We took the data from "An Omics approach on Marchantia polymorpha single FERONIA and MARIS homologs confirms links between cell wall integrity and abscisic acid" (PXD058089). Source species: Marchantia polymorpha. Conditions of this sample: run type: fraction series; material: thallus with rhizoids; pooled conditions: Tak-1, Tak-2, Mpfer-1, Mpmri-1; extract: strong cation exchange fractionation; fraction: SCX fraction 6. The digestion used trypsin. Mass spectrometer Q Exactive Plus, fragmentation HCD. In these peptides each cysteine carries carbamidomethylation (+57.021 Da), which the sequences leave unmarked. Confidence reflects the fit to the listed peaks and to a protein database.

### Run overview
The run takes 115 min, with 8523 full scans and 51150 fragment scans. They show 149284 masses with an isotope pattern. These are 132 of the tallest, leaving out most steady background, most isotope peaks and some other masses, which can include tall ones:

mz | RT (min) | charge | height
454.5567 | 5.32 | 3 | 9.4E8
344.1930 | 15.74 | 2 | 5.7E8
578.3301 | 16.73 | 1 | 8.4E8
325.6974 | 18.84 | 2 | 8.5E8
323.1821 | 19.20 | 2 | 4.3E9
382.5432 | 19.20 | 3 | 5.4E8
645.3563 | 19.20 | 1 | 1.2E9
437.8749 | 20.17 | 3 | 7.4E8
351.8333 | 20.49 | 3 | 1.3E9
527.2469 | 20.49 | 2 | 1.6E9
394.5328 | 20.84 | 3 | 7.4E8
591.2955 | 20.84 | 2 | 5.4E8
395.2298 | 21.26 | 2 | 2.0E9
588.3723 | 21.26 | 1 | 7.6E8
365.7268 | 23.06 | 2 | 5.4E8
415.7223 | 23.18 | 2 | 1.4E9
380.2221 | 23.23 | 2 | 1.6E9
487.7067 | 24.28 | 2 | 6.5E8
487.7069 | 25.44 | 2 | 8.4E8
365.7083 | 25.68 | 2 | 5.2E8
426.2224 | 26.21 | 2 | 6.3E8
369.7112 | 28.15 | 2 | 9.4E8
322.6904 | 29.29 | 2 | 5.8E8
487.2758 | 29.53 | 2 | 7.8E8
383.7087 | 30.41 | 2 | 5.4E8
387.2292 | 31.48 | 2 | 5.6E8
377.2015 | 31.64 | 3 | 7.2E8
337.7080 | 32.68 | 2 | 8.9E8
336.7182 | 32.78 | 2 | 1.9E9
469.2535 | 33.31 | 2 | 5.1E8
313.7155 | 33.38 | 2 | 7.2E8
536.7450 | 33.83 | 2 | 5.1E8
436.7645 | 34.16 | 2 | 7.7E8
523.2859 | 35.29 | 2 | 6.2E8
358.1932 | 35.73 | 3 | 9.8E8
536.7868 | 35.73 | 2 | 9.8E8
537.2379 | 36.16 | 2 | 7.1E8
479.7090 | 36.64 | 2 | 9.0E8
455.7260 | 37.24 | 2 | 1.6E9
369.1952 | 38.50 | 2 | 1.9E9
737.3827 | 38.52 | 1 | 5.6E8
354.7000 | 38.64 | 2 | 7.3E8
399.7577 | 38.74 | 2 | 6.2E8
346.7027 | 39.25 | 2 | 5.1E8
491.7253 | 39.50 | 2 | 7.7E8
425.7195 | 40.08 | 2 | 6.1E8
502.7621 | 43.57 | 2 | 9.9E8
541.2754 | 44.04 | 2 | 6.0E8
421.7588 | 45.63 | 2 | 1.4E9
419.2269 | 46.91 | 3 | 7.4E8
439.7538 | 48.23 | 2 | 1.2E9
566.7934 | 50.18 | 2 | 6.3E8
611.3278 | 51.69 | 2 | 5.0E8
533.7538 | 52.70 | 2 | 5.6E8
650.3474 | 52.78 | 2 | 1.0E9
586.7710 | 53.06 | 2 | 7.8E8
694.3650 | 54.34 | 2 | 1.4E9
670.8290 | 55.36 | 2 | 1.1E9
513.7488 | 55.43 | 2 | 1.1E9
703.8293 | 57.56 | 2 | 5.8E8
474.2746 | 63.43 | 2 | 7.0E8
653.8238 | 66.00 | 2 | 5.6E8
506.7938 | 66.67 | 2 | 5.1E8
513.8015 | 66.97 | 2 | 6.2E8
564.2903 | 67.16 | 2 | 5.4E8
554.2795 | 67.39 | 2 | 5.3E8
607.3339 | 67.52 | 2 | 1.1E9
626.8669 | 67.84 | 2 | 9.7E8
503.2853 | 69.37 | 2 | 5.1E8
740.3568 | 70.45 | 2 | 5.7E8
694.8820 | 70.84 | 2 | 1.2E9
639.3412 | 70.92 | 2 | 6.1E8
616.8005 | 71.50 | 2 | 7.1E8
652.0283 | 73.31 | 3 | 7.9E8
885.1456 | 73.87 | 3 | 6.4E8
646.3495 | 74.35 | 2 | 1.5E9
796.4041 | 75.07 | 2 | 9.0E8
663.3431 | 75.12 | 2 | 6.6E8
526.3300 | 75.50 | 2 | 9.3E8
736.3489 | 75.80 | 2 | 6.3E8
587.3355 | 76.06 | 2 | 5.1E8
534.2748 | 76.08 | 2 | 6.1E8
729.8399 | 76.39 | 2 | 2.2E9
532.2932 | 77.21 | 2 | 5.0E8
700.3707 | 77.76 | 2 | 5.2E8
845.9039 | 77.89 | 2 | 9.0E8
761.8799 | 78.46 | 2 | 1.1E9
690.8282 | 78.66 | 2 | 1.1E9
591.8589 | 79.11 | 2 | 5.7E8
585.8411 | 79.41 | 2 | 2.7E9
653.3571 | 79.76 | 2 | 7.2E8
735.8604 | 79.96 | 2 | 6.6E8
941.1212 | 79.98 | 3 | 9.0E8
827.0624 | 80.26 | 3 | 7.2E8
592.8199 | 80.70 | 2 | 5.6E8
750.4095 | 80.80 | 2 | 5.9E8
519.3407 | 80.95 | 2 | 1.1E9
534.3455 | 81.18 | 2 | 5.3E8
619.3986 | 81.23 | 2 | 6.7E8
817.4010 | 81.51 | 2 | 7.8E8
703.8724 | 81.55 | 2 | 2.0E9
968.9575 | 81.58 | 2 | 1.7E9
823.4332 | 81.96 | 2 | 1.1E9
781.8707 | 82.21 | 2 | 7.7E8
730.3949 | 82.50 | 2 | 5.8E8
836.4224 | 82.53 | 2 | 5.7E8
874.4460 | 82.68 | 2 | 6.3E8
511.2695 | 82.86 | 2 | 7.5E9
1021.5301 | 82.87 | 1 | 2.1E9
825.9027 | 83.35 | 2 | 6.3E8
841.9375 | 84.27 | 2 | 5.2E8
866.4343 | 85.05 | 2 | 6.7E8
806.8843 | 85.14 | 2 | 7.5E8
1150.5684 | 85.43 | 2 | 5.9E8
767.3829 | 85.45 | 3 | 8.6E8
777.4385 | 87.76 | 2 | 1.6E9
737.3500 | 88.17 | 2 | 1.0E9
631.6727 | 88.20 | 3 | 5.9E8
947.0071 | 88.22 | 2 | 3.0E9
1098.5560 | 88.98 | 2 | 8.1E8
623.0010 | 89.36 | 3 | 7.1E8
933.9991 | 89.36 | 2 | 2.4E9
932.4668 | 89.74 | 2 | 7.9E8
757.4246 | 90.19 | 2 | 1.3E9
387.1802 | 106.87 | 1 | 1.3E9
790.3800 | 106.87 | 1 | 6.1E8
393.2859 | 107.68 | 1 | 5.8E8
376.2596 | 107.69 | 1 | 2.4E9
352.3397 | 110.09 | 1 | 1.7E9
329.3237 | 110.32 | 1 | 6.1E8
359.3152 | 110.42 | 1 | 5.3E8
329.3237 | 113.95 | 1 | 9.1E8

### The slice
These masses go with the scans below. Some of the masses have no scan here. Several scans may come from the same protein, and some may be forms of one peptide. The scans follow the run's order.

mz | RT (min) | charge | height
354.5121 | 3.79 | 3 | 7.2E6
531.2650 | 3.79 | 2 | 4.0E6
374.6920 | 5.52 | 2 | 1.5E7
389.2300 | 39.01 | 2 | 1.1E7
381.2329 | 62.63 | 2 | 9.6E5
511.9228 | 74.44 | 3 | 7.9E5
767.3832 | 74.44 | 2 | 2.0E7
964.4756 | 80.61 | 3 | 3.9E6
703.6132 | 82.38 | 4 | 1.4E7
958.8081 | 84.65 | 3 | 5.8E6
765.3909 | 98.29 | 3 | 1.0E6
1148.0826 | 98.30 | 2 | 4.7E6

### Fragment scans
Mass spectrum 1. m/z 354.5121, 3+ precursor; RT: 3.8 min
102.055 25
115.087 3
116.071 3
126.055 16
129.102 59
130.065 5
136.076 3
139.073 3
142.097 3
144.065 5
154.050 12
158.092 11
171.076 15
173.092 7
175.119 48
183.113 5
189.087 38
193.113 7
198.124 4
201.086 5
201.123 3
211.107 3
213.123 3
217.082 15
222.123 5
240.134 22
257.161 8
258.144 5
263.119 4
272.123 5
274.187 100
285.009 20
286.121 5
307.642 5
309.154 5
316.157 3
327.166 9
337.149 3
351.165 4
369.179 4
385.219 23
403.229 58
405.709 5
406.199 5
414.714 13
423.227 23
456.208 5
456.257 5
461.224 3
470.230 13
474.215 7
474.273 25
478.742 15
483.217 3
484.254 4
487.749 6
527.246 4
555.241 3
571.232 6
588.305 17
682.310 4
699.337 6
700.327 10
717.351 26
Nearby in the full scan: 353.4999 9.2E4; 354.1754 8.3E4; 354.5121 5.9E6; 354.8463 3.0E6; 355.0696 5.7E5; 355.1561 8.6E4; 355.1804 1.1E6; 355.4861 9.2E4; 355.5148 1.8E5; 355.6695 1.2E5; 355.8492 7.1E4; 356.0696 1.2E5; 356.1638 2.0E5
Identified fragments:
y1+ 175.119
y2+ 274.187
y3+ 403.229
y5+ 588.305
y6+ 717.351
y7++ 423.227
y8++ 487.749
b2+ 217.082
b3++ 173.092
b4+ 474.215
y1-NH3+ 158.092
y2-NH3+ 257.161
y3-H2O+ 385.219
y3-H2O++ 193.113
y4-H2O+ 456.257
y6-H2O+ 699.337
y6-NH3+ 700.327
y7-NH3++ 414.714
y8-H2O++ 478.742
b3-H2O+ 327.166
b4-H2O+ 456.208
b5-NH3+ 571.232
b5-NH3++ 286.121
a2+ 189.087
internal AE 201.086
internal EK-H2O 240.134
internal EK 258.144
Imm-E 102.055
Suggested sequence: SEKENAEVR
Conf.: almost certain
Also possible: n/a
Protein: T-complex protein 1 subunit eta (AXG93_4259s1110, A0A176WS04)

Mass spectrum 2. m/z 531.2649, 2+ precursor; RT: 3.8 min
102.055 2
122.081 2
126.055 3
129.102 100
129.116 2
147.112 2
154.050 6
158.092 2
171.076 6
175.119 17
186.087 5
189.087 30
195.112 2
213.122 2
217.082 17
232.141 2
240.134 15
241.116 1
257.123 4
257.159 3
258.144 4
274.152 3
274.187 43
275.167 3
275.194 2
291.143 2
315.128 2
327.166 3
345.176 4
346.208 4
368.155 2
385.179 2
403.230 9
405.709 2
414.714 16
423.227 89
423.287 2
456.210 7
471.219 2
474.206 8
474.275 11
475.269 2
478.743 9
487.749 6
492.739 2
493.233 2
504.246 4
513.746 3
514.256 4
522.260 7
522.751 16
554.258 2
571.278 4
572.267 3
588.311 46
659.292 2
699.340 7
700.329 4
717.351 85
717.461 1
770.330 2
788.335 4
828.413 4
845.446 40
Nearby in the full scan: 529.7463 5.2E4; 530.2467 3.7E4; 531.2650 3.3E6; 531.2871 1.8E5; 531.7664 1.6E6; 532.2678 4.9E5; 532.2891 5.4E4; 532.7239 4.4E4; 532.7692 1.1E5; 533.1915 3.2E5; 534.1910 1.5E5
Same neutral mass as scan 1, in a different charge state and at about the same time. Shared peaks include that scan's b2+, y1+, y2+, y3+, y5+, y6+, y7++ and y8++.
Identified fragments:
y1+ 175.119
y2+ 274.187
y3+ 403.230
y5+ 588.311
y6+ 717.351
y7+ 845.446
y7++ 423.227
y8++ 487.749
b2+ 217.082
b3+ 345.176
b6+ 659.292
b7+ 788.335
y1-NH3+ 158.092
y2-NH3+ 257.159
y5-NH3+ 571.278
y6-H2O+ 699.340
y6-NH3+ 700.329
y7-NH3+ 828.413
y7-NH3++ 414.714
y8-H2O++ 478.743
b3-H2O+ 327.166
b4-H2O+ 456.210
b7-H2O+ 770.330
a2+ 189.087
p-H2O++ 522.260
p-NH3++ 522.751
internal NA 186.087
internal EK-H2O 240.134
internal EK 258.144
internal ENA 315.128
Imm-E 102.055
Suggested sequence: SEKENAEVR
Conf.: almost certain
Also possible: n/a
Protein: T-complex protein 1 subunit eta (AXG93_4259s1110, A0A176WS04)

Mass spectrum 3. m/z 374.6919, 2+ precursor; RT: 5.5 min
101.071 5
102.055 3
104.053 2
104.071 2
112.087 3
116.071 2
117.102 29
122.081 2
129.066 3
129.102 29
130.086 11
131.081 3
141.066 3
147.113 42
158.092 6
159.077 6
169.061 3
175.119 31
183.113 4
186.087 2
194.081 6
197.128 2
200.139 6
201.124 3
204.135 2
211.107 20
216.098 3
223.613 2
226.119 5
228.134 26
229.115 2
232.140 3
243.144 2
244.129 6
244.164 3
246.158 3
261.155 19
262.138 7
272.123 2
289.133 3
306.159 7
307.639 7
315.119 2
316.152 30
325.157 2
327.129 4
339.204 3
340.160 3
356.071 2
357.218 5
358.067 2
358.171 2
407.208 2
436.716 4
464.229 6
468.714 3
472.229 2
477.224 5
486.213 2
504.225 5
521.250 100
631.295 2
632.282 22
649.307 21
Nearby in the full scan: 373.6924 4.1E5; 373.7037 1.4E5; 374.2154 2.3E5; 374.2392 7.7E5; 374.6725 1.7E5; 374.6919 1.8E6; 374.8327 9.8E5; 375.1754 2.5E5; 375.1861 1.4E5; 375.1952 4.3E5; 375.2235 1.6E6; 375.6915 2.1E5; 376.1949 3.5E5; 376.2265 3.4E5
Identified fragments:
y1+ 175.119
y2+ 306.159
y3+ 407.208
y4+ 464.229
y5+ 521.250
y6+ 649.307
y6++ 325.157
b2+ 228.134
y1-NH3+ 158.092
y2-NH3+ 289.133
y4-H2O++ 223.613
y5-NH3+ 504.225
y6-H2O+ 631.295
y6-NH3+ 632.282
y6-H2O++ 316.152
b2-NH3+ 211.107
a2+ 200.139
internal GT-CO 131.081
internal GT-H2O 141.066
internal GT 159.077
internal QG 186.087
internal GGT 216.098
Imm-Q 101.071
Imm-M 104.053
Imm-R-NH3 112.087
Suggested sequence: VQGGTMR
Conf.: almost certain
Also possible: n/a
Protein: T-complex protein 1 subunit eta (AXG93_4259s1110, A0A176WS04)

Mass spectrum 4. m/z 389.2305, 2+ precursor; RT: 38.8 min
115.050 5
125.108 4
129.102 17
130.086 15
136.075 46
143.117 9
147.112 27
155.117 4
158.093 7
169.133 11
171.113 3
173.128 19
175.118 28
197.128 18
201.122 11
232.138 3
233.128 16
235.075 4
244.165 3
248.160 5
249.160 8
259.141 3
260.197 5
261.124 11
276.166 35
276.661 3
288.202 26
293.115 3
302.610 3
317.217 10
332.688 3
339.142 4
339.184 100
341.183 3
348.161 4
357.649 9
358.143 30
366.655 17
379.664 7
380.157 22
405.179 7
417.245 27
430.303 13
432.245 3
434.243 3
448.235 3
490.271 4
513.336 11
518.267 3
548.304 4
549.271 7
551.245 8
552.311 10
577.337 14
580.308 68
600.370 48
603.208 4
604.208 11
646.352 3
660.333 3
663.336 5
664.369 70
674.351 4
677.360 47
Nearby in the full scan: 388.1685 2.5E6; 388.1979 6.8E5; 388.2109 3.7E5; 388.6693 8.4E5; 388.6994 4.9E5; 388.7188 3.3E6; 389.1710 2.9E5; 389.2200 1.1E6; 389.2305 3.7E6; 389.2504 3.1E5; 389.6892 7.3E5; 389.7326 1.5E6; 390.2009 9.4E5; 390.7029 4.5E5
Identified fragments:
y1+ 147.112
y2+ 260.197
y3+ 317.217
y4+ 430.303
y5+ 577.337
y6+ 664.369
y6++ 332.688
b2+ 201.122
b3+ 348.161
b5+ 518.267
y1-H2O+ 129.102
y1-NH3+ 130.086
y5-CH4SO+ 513.336
y6-CH4SO+ 600.370
y6-H2O+ 646.352
a2+ 173.128
a5+ 490.271
internal SM[+15.9949]LG 405.179
Suggested sequence: LSM[+15.9949]LGIK
Conf.: more likely than not
Also possible: LSM[+15.9949]LGLK (less likely)
These differ only by I and L, which have the same mass.
Protein: T-complex protein 1 subunit eta (AXG93_4259s1110, A0A176WS04)

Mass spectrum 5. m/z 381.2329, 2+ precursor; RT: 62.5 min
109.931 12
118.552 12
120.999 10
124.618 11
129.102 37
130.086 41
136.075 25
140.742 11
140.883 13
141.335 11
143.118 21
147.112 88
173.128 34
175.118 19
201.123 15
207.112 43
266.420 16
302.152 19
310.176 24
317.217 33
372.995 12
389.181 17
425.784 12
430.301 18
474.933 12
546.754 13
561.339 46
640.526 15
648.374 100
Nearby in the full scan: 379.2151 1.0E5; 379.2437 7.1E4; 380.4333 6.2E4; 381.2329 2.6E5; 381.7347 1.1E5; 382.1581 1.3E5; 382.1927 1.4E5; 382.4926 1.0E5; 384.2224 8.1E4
Identified fragments:
y1+ 147.112
y3+ 317.217
y4+ 430.301
y5+ 561.339
y6+ 648.374
b2+ 201.123
y1-H2O+ 129.102
y1-NH3+ 130.086
a2+ 173.128
internal MLG 302.152
internal SMLG 389.181
Suggested sequence: LSMLGIK
Conf.: more likely than not
Also possible: LSMLGLK (less likely)
These differ only by I and L, which have the same mass.
Protein: T-complex protein 1 subunit eta (AXG93_4259s1110, A0A176WS04)

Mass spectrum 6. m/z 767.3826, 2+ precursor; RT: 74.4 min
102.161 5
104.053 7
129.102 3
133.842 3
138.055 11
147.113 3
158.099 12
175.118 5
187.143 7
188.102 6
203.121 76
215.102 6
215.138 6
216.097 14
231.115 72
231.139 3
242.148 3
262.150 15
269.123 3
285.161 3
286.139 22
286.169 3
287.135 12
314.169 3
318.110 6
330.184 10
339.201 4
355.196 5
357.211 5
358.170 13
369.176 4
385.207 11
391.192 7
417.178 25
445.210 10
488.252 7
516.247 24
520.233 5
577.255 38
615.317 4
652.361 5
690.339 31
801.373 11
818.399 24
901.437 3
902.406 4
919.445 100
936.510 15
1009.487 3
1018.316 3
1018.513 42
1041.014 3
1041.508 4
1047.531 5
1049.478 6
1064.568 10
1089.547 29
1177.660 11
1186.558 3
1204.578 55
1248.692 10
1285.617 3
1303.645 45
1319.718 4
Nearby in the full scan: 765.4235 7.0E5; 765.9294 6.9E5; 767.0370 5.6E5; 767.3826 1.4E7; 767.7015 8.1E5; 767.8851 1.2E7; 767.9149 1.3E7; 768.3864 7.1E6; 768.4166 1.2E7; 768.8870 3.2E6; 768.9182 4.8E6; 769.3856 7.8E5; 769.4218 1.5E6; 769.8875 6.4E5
Identified fragments:
y1+ 175.118
y2+ 262.150
y3+ 391.192
y4+ 520.233
y5+ 577.255
y6+ 690.339
y7+ 818.399
y8+ 919.445
y9+ 1018.513
y10+ 1089.547
y11+ 1204.578
y12+ 1303.645
b2+ 231.115
b3+ 330.184
b4+ 445.210
b5+ 516.247
b6+ 615.317
y7-NH3+ 801.373
y8-H2O+ 901.437
y11-H2O+ 1186.558
a2+ 203.121
a5+ 488.252
internal VD 215.102
internal QL 242.148
internal VDA 286.139
internal VVD 314.169
internal VVDA 385.207
Imm-M 104.053
Suggested sequence: MVVDAVTQLGEESR
Conf.: almost certain
Also possible: n/a
Protein: T-complex protein 1 subunit eta (AXG93_4259s1110, A0A176WS04)
Probable co-eluting peptide: NTAALQGNITFSVAK, charge 2, m/z 767.91; its peaks: y1+ 147.113, b2+ 216.097, b3+ 287.135, b4+ 358.170, y6+ 652.361, y9+ 936.510, y10+ 1064.568, y11+ 1177.660, y12+ 1248.692

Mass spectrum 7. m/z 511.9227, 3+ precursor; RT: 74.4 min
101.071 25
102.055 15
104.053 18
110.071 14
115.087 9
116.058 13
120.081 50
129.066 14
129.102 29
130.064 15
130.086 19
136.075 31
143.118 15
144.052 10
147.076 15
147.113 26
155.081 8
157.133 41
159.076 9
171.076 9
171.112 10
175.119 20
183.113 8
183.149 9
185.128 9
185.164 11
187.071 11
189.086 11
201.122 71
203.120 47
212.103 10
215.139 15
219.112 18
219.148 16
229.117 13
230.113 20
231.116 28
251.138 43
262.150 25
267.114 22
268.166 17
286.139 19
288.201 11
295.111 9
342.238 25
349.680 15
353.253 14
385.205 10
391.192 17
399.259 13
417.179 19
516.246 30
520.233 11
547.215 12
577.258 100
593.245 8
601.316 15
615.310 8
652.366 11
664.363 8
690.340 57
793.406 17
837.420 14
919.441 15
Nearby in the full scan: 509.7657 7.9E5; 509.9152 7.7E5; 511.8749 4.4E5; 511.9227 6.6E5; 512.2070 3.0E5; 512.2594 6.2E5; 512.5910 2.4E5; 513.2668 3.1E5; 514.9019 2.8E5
The same neutral mass as scan 6, at another charge and at about the same time. The peaks in common include that scan's b6+, y1+, y2+, y3+, y4+, y5+, y6+ and y8+.
Identified fragments:
y1+ 175.119
y2+ 262.150
y3+ 391.192
y4+ 520.233
y5+ 577.258
y6+ 690.340
y8+ 919.441
b2+ 231.116
b5+ 516.246
b6+ 615.310
a2+ 203.120
internal VDA 286.139
internal VVDA 385.205
Imm-Q 101.071
Imm-E 102.055
Imm-M 104.053
Suggested sequence: MVVDAVTQLGEESR
Conf.: almost certain
Also possible: n/a
Protein: T-complex protein 1 subunit eta (AXG93_4259s1110, A0A176WS04)

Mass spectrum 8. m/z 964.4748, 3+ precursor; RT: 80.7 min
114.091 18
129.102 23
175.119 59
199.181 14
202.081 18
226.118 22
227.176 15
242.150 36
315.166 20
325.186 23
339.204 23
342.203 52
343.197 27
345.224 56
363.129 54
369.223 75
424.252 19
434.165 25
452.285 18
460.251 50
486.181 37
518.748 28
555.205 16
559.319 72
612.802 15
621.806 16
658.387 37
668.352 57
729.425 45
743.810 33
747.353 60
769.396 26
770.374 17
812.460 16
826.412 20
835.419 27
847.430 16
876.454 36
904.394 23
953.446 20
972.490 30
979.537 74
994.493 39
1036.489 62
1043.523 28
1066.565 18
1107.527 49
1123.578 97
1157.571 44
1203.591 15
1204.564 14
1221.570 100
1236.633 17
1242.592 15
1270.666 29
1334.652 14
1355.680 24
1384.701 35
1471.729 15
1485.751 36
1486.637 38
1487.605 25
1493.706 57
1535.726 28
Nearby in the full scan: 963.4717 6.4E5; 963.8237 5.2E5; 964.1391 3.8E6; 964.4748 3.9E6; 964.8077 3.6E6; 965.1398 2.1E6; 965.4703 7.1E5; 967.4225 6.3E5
Identified fragments:
y1+ 175.119
y3+ 345.224
y4+ 460.251
y5+ 559.319
y6+ 658.387
y7+ 729.425
y8+ 876.454
y9+ 1036.489
y9++ 518.748
y10+ 1107.527
y11+ 1221.570
y12+ 1334.652
y14+ 1535.726
b9+ 904.394
b12+ 1242.592
b12++ 621.806
b13+ 1355.680
b16++ 835.419
y8-CH4SO+ 812.460
y9-CH4SO+ 972.490
y10-CH4SO+ 1043.523
y11-CH4SO+ 1157.571
y13-CH4SO+ 1384.701
y14-CH4SO+ 1471.729
b5-H2O+ 486.181
b16-H2O++ 826.412
internal ISN 315.166
internal PQL 339.204
internal PQLI 452.285
Suggested sequence: EGTDTSQGKPQLISNINACM[+15.9949]AVVDAVR picked at isotope +1
Conf.: almost certain
Also possible: n/a
Protein: T-complex protein 1 subunit eta (AXG93_4259s1110, A0A176WS04)

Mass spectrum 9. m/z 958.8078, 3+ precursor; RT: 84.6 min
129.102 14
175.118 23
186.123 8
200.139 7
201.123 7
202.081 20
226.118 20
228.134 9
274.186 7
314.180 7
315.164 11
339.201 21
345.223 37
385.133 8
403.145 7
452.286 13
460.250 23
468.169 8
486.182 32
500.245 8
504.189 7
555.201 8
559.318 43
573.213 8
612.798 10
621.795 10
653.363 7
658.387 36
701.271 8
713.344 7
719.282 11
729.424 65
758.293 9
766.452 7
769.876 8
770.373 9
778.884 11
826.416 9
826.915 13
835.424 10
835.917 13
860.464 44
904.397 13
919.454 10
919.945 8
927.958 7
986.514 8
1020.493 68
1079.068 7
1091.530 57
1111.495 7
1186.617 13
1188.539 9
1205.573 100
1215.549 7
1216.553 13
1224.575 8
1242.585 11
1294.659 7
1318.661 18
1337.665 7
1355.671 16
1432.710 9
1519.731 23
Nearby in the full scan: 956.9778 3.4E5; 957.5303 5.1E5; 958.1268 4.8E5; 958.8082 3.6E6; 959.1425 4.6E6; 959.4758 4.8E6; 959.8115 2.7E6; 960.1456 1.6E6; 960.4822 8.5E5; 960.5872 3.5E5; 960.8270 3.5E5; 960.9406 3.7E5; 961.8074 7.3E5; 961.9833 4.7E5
Identified fragments:
y1+ 175.118
y2+ 274.186
y3+ 345.223
y4+ 460.250
y5+ 559.318
y6+ 658.387
y7+ 729.424
y8+ 860.464
y9+ 1020.493
y10+ 1091.530
y11+ 1205.573
y12+ 1318.661
y13+ 1432.710
y14+ 1519.731
b4+ 403.145
b5+ 504.189
b7+ 719.282
b9+ 904.397
b12+ 1242.585
b12++ 621.795
b13+ 1355.671
b15++ 778.884
b16++ 835.424
b18++ 927.958
y11-NH3+ 1188.539
b4-H2O+ 385.133
b5-H2O+ 486.182
b6-H2O+ 573.213
b7-H2O+ 701.271
b8-H2O+ 758.293
b11-H2O+ 1111.495
b12-H2O+ 1224.575
b12-H2O++ 612.798
b13-H2O+ 1337.665
b14-NH3++ 713.344
b15-H2O++ 769.876
b16-H2O++ 826.416
b16-NH3++ 826.915
b18-NH3++ 919.454
internal GK 186.123
internal NI-CO 200.139
internal IS 201.123
internal SN 202.081
internal PQ 226.118
internal NI 228.134
internal QGK 314.180
internal ISN 315.164
internal PQL 339.201
internal PQLI 452.286
internal PQLISN 653.363
b15-H2O++ isotope 770.373
Suggested sequence: EGTDTSQGKPQLISNINACMAVVDAVR
Conf.: almost certain
Also possible: n/a
Protein: T-complex protein 1 subunit eta (AXG93_4259s1110, A0A176WS04)

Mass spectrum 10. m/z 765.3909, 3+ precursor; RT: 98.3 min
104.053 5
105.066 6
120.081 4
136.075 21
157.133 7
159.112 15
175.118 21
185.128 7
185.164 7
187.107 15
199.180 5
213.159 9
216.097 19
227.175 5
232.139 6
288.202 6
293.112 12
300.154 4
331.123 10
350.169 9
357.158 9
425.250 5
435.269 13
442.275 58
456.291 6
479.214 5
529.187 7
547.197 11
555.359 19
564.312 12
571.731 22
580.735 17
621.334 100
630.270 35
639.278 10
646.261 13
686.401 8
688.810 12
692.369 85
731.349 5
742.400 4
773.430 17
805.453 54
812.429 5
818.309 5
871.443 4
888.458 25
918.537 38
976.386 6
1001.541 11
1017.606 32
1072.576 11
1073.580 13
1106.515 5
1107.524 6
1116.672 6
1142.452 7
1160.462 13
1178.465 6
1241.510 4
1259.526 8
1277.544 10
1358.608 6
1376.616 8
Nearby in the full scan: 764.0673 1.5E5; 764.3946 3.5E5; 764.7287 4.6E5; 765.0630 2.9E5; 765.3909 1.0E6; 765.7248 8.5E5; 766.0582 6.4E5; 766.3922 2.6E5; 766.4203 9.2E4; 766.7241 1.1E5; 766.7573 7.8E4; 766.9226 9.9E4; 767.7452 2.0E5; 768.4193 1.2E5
Identified fragments:
y1+ 175.118
y2+ 288.202
y3+ 435.269
y4+ 564.312
y5+ 621.334
y6+ 692.369
y7+ 805.453
y8+ 918.537
y9+ 1017.606
y10+ 1116.672
b2+ 216.097
b3+ 331.123
b5+ 547.197
b6+ 646.261
b8+ 818.309
b10+ 976.386
b13+ 1277.544
b14+ 1376.616
b5-H2O+ 529.187
b12-H2O+ 1160.462
b13-H2O+ 1259.526
b14-H2O+ 1358.608
internal LA-CO 157.133
internal LA 185.128
internal VL-CO 185.164
internal LL-CO 199.180
internal VL 213.159
internal LL 227.175
Imm-F 120.081
Suggested sequence: SQDSEVGDGTTTVVLLAGEFLR
Conf.: almost certain
Also possible: n/a
Protein: T-complex protein 1 subunit eta (AXG93_4259s1110, A0A176WS04)

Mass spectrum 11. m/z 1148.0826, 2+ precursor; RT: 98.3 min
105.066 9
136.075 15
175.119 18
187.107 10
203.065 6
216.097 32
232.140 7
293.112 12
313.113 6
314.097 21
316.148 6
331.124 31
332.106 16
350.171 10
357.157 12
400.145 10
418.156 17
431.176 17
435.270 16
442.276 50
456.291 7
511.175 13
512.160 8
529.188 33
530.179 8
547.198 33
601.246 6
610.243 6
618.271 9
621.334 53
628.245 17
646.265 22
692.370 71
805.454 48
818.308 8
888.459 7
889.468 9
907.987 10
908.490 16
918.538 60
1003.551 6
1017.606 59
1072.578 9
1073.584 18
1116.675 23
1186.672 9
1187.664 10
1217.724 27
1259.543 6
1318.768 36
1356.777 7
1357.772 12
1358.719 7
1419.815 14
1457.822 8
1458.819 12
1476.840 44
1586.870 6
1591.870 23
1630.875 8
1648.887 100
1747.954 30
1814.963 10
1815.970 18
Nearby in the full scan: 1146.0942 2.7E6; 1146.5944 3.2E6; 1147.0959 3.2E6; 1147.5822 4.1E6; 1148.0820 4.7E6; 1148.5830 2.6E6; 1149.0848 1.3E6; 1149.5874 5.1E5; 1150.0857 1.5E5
Identified fragments:
y1+ 175.119
y3+ 435.270
y5+ 621.334
y6+ 692.370
y7+ 805.454
y8+ 918.538
y9+ 1017.606
y10+ 1116.675
y11+ 1217.724
y12+ 1318.768
y13+ 1419.815
y14+ 1476.840
y15+ 1591.870
y16+ 1648.887
y17+ 1747.954
b2+ 216.097
b3+ 331.124
b4+ 418.156
b5+ 547.198
b6+ 646.265
b8+ 818.308
y14-H2O+ 1458.819
y16-H2O+ 1630.875
b3-H2O+ 313.113
b3-NH3+ 314.097
b4-H2O+ 400.145
b5-H2O+ 529.188
b13-H2O+ 1259.543
a6+ 618.271
internal DS 203.065
internal SEV 316.148
internal DSE 332.106
internal DSEV 431.176
Suggested sequence: SQDSEVGDGTTTVVLLAGEFLR picked at isotope +1
Conf.: almost certain
Also possible: n/a
Protein: T-complex protein 1 subunit eta (AXG93_4259s1110, A0A176WS04)

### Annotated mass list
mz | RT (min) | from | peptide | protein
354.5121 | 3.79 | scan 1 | SEKENAEVR | T-complex protein 1 subunit eta (A0A176WS04)
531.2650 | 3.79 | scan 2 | SEKENAEVR | T-complex protein 1 subunit eta (A0A176WS04)
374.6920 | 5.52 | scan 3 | VQGGTMR | T-complex protein 1 subunit eta (A0A176WS04)
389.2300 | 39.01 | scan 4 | LSM[+15.9949]LGIK (I or L uncertain) | T-complex protein 1 subunit eta (A0A176WS04)
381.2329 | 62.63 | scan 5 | LSMLGIK (I or L uncertain) | T-complex protein 1 subunit eta (A0A176WS04)
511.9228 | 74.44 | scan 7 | MVVDAVTQLGEESR | T-complex protein 1 subunit eta (A0A176WS04)
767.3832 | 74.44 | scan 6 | MVVDAVTQLGEESR | T-complex protein 1 subunit eta (A0A176WS04)
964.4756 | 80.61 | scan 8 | EGTDTSQGKPQLISNINACM[+15.9949]AVVDAVR picked at isotope +1 | T-complex protein 1 subunit eta (A0A176WS04)
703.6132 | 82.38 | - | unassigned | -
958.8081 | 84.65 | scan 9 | EGTDTSQGKPQLISNINACMAVVDAVR | T-complex protein 1 subunit eta (A0A176WS04)
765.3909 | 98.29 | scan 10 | SQDSEVGDGTTTVVLLAGEFLR | T-complex protein 1 subunit eta (A0A176WS04)
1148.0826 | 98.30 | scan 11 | SQDSEVGDGTTTVVLLAGEFLR picked at isotope +1 | T-complex protein 1 subunit eta (A0A176WS04)

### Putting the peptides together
- Scans 1, 2, 3, 4, 5, 6, 7, 8, 9, 10 and 11: 6 peptides of T-complex protein 1 subunit eta (AXG93_4259s1110, A0A176WS04). These scans cover residues 83-109, 156-177, 249-269, 271-277 and 319-327 of its 710 residues.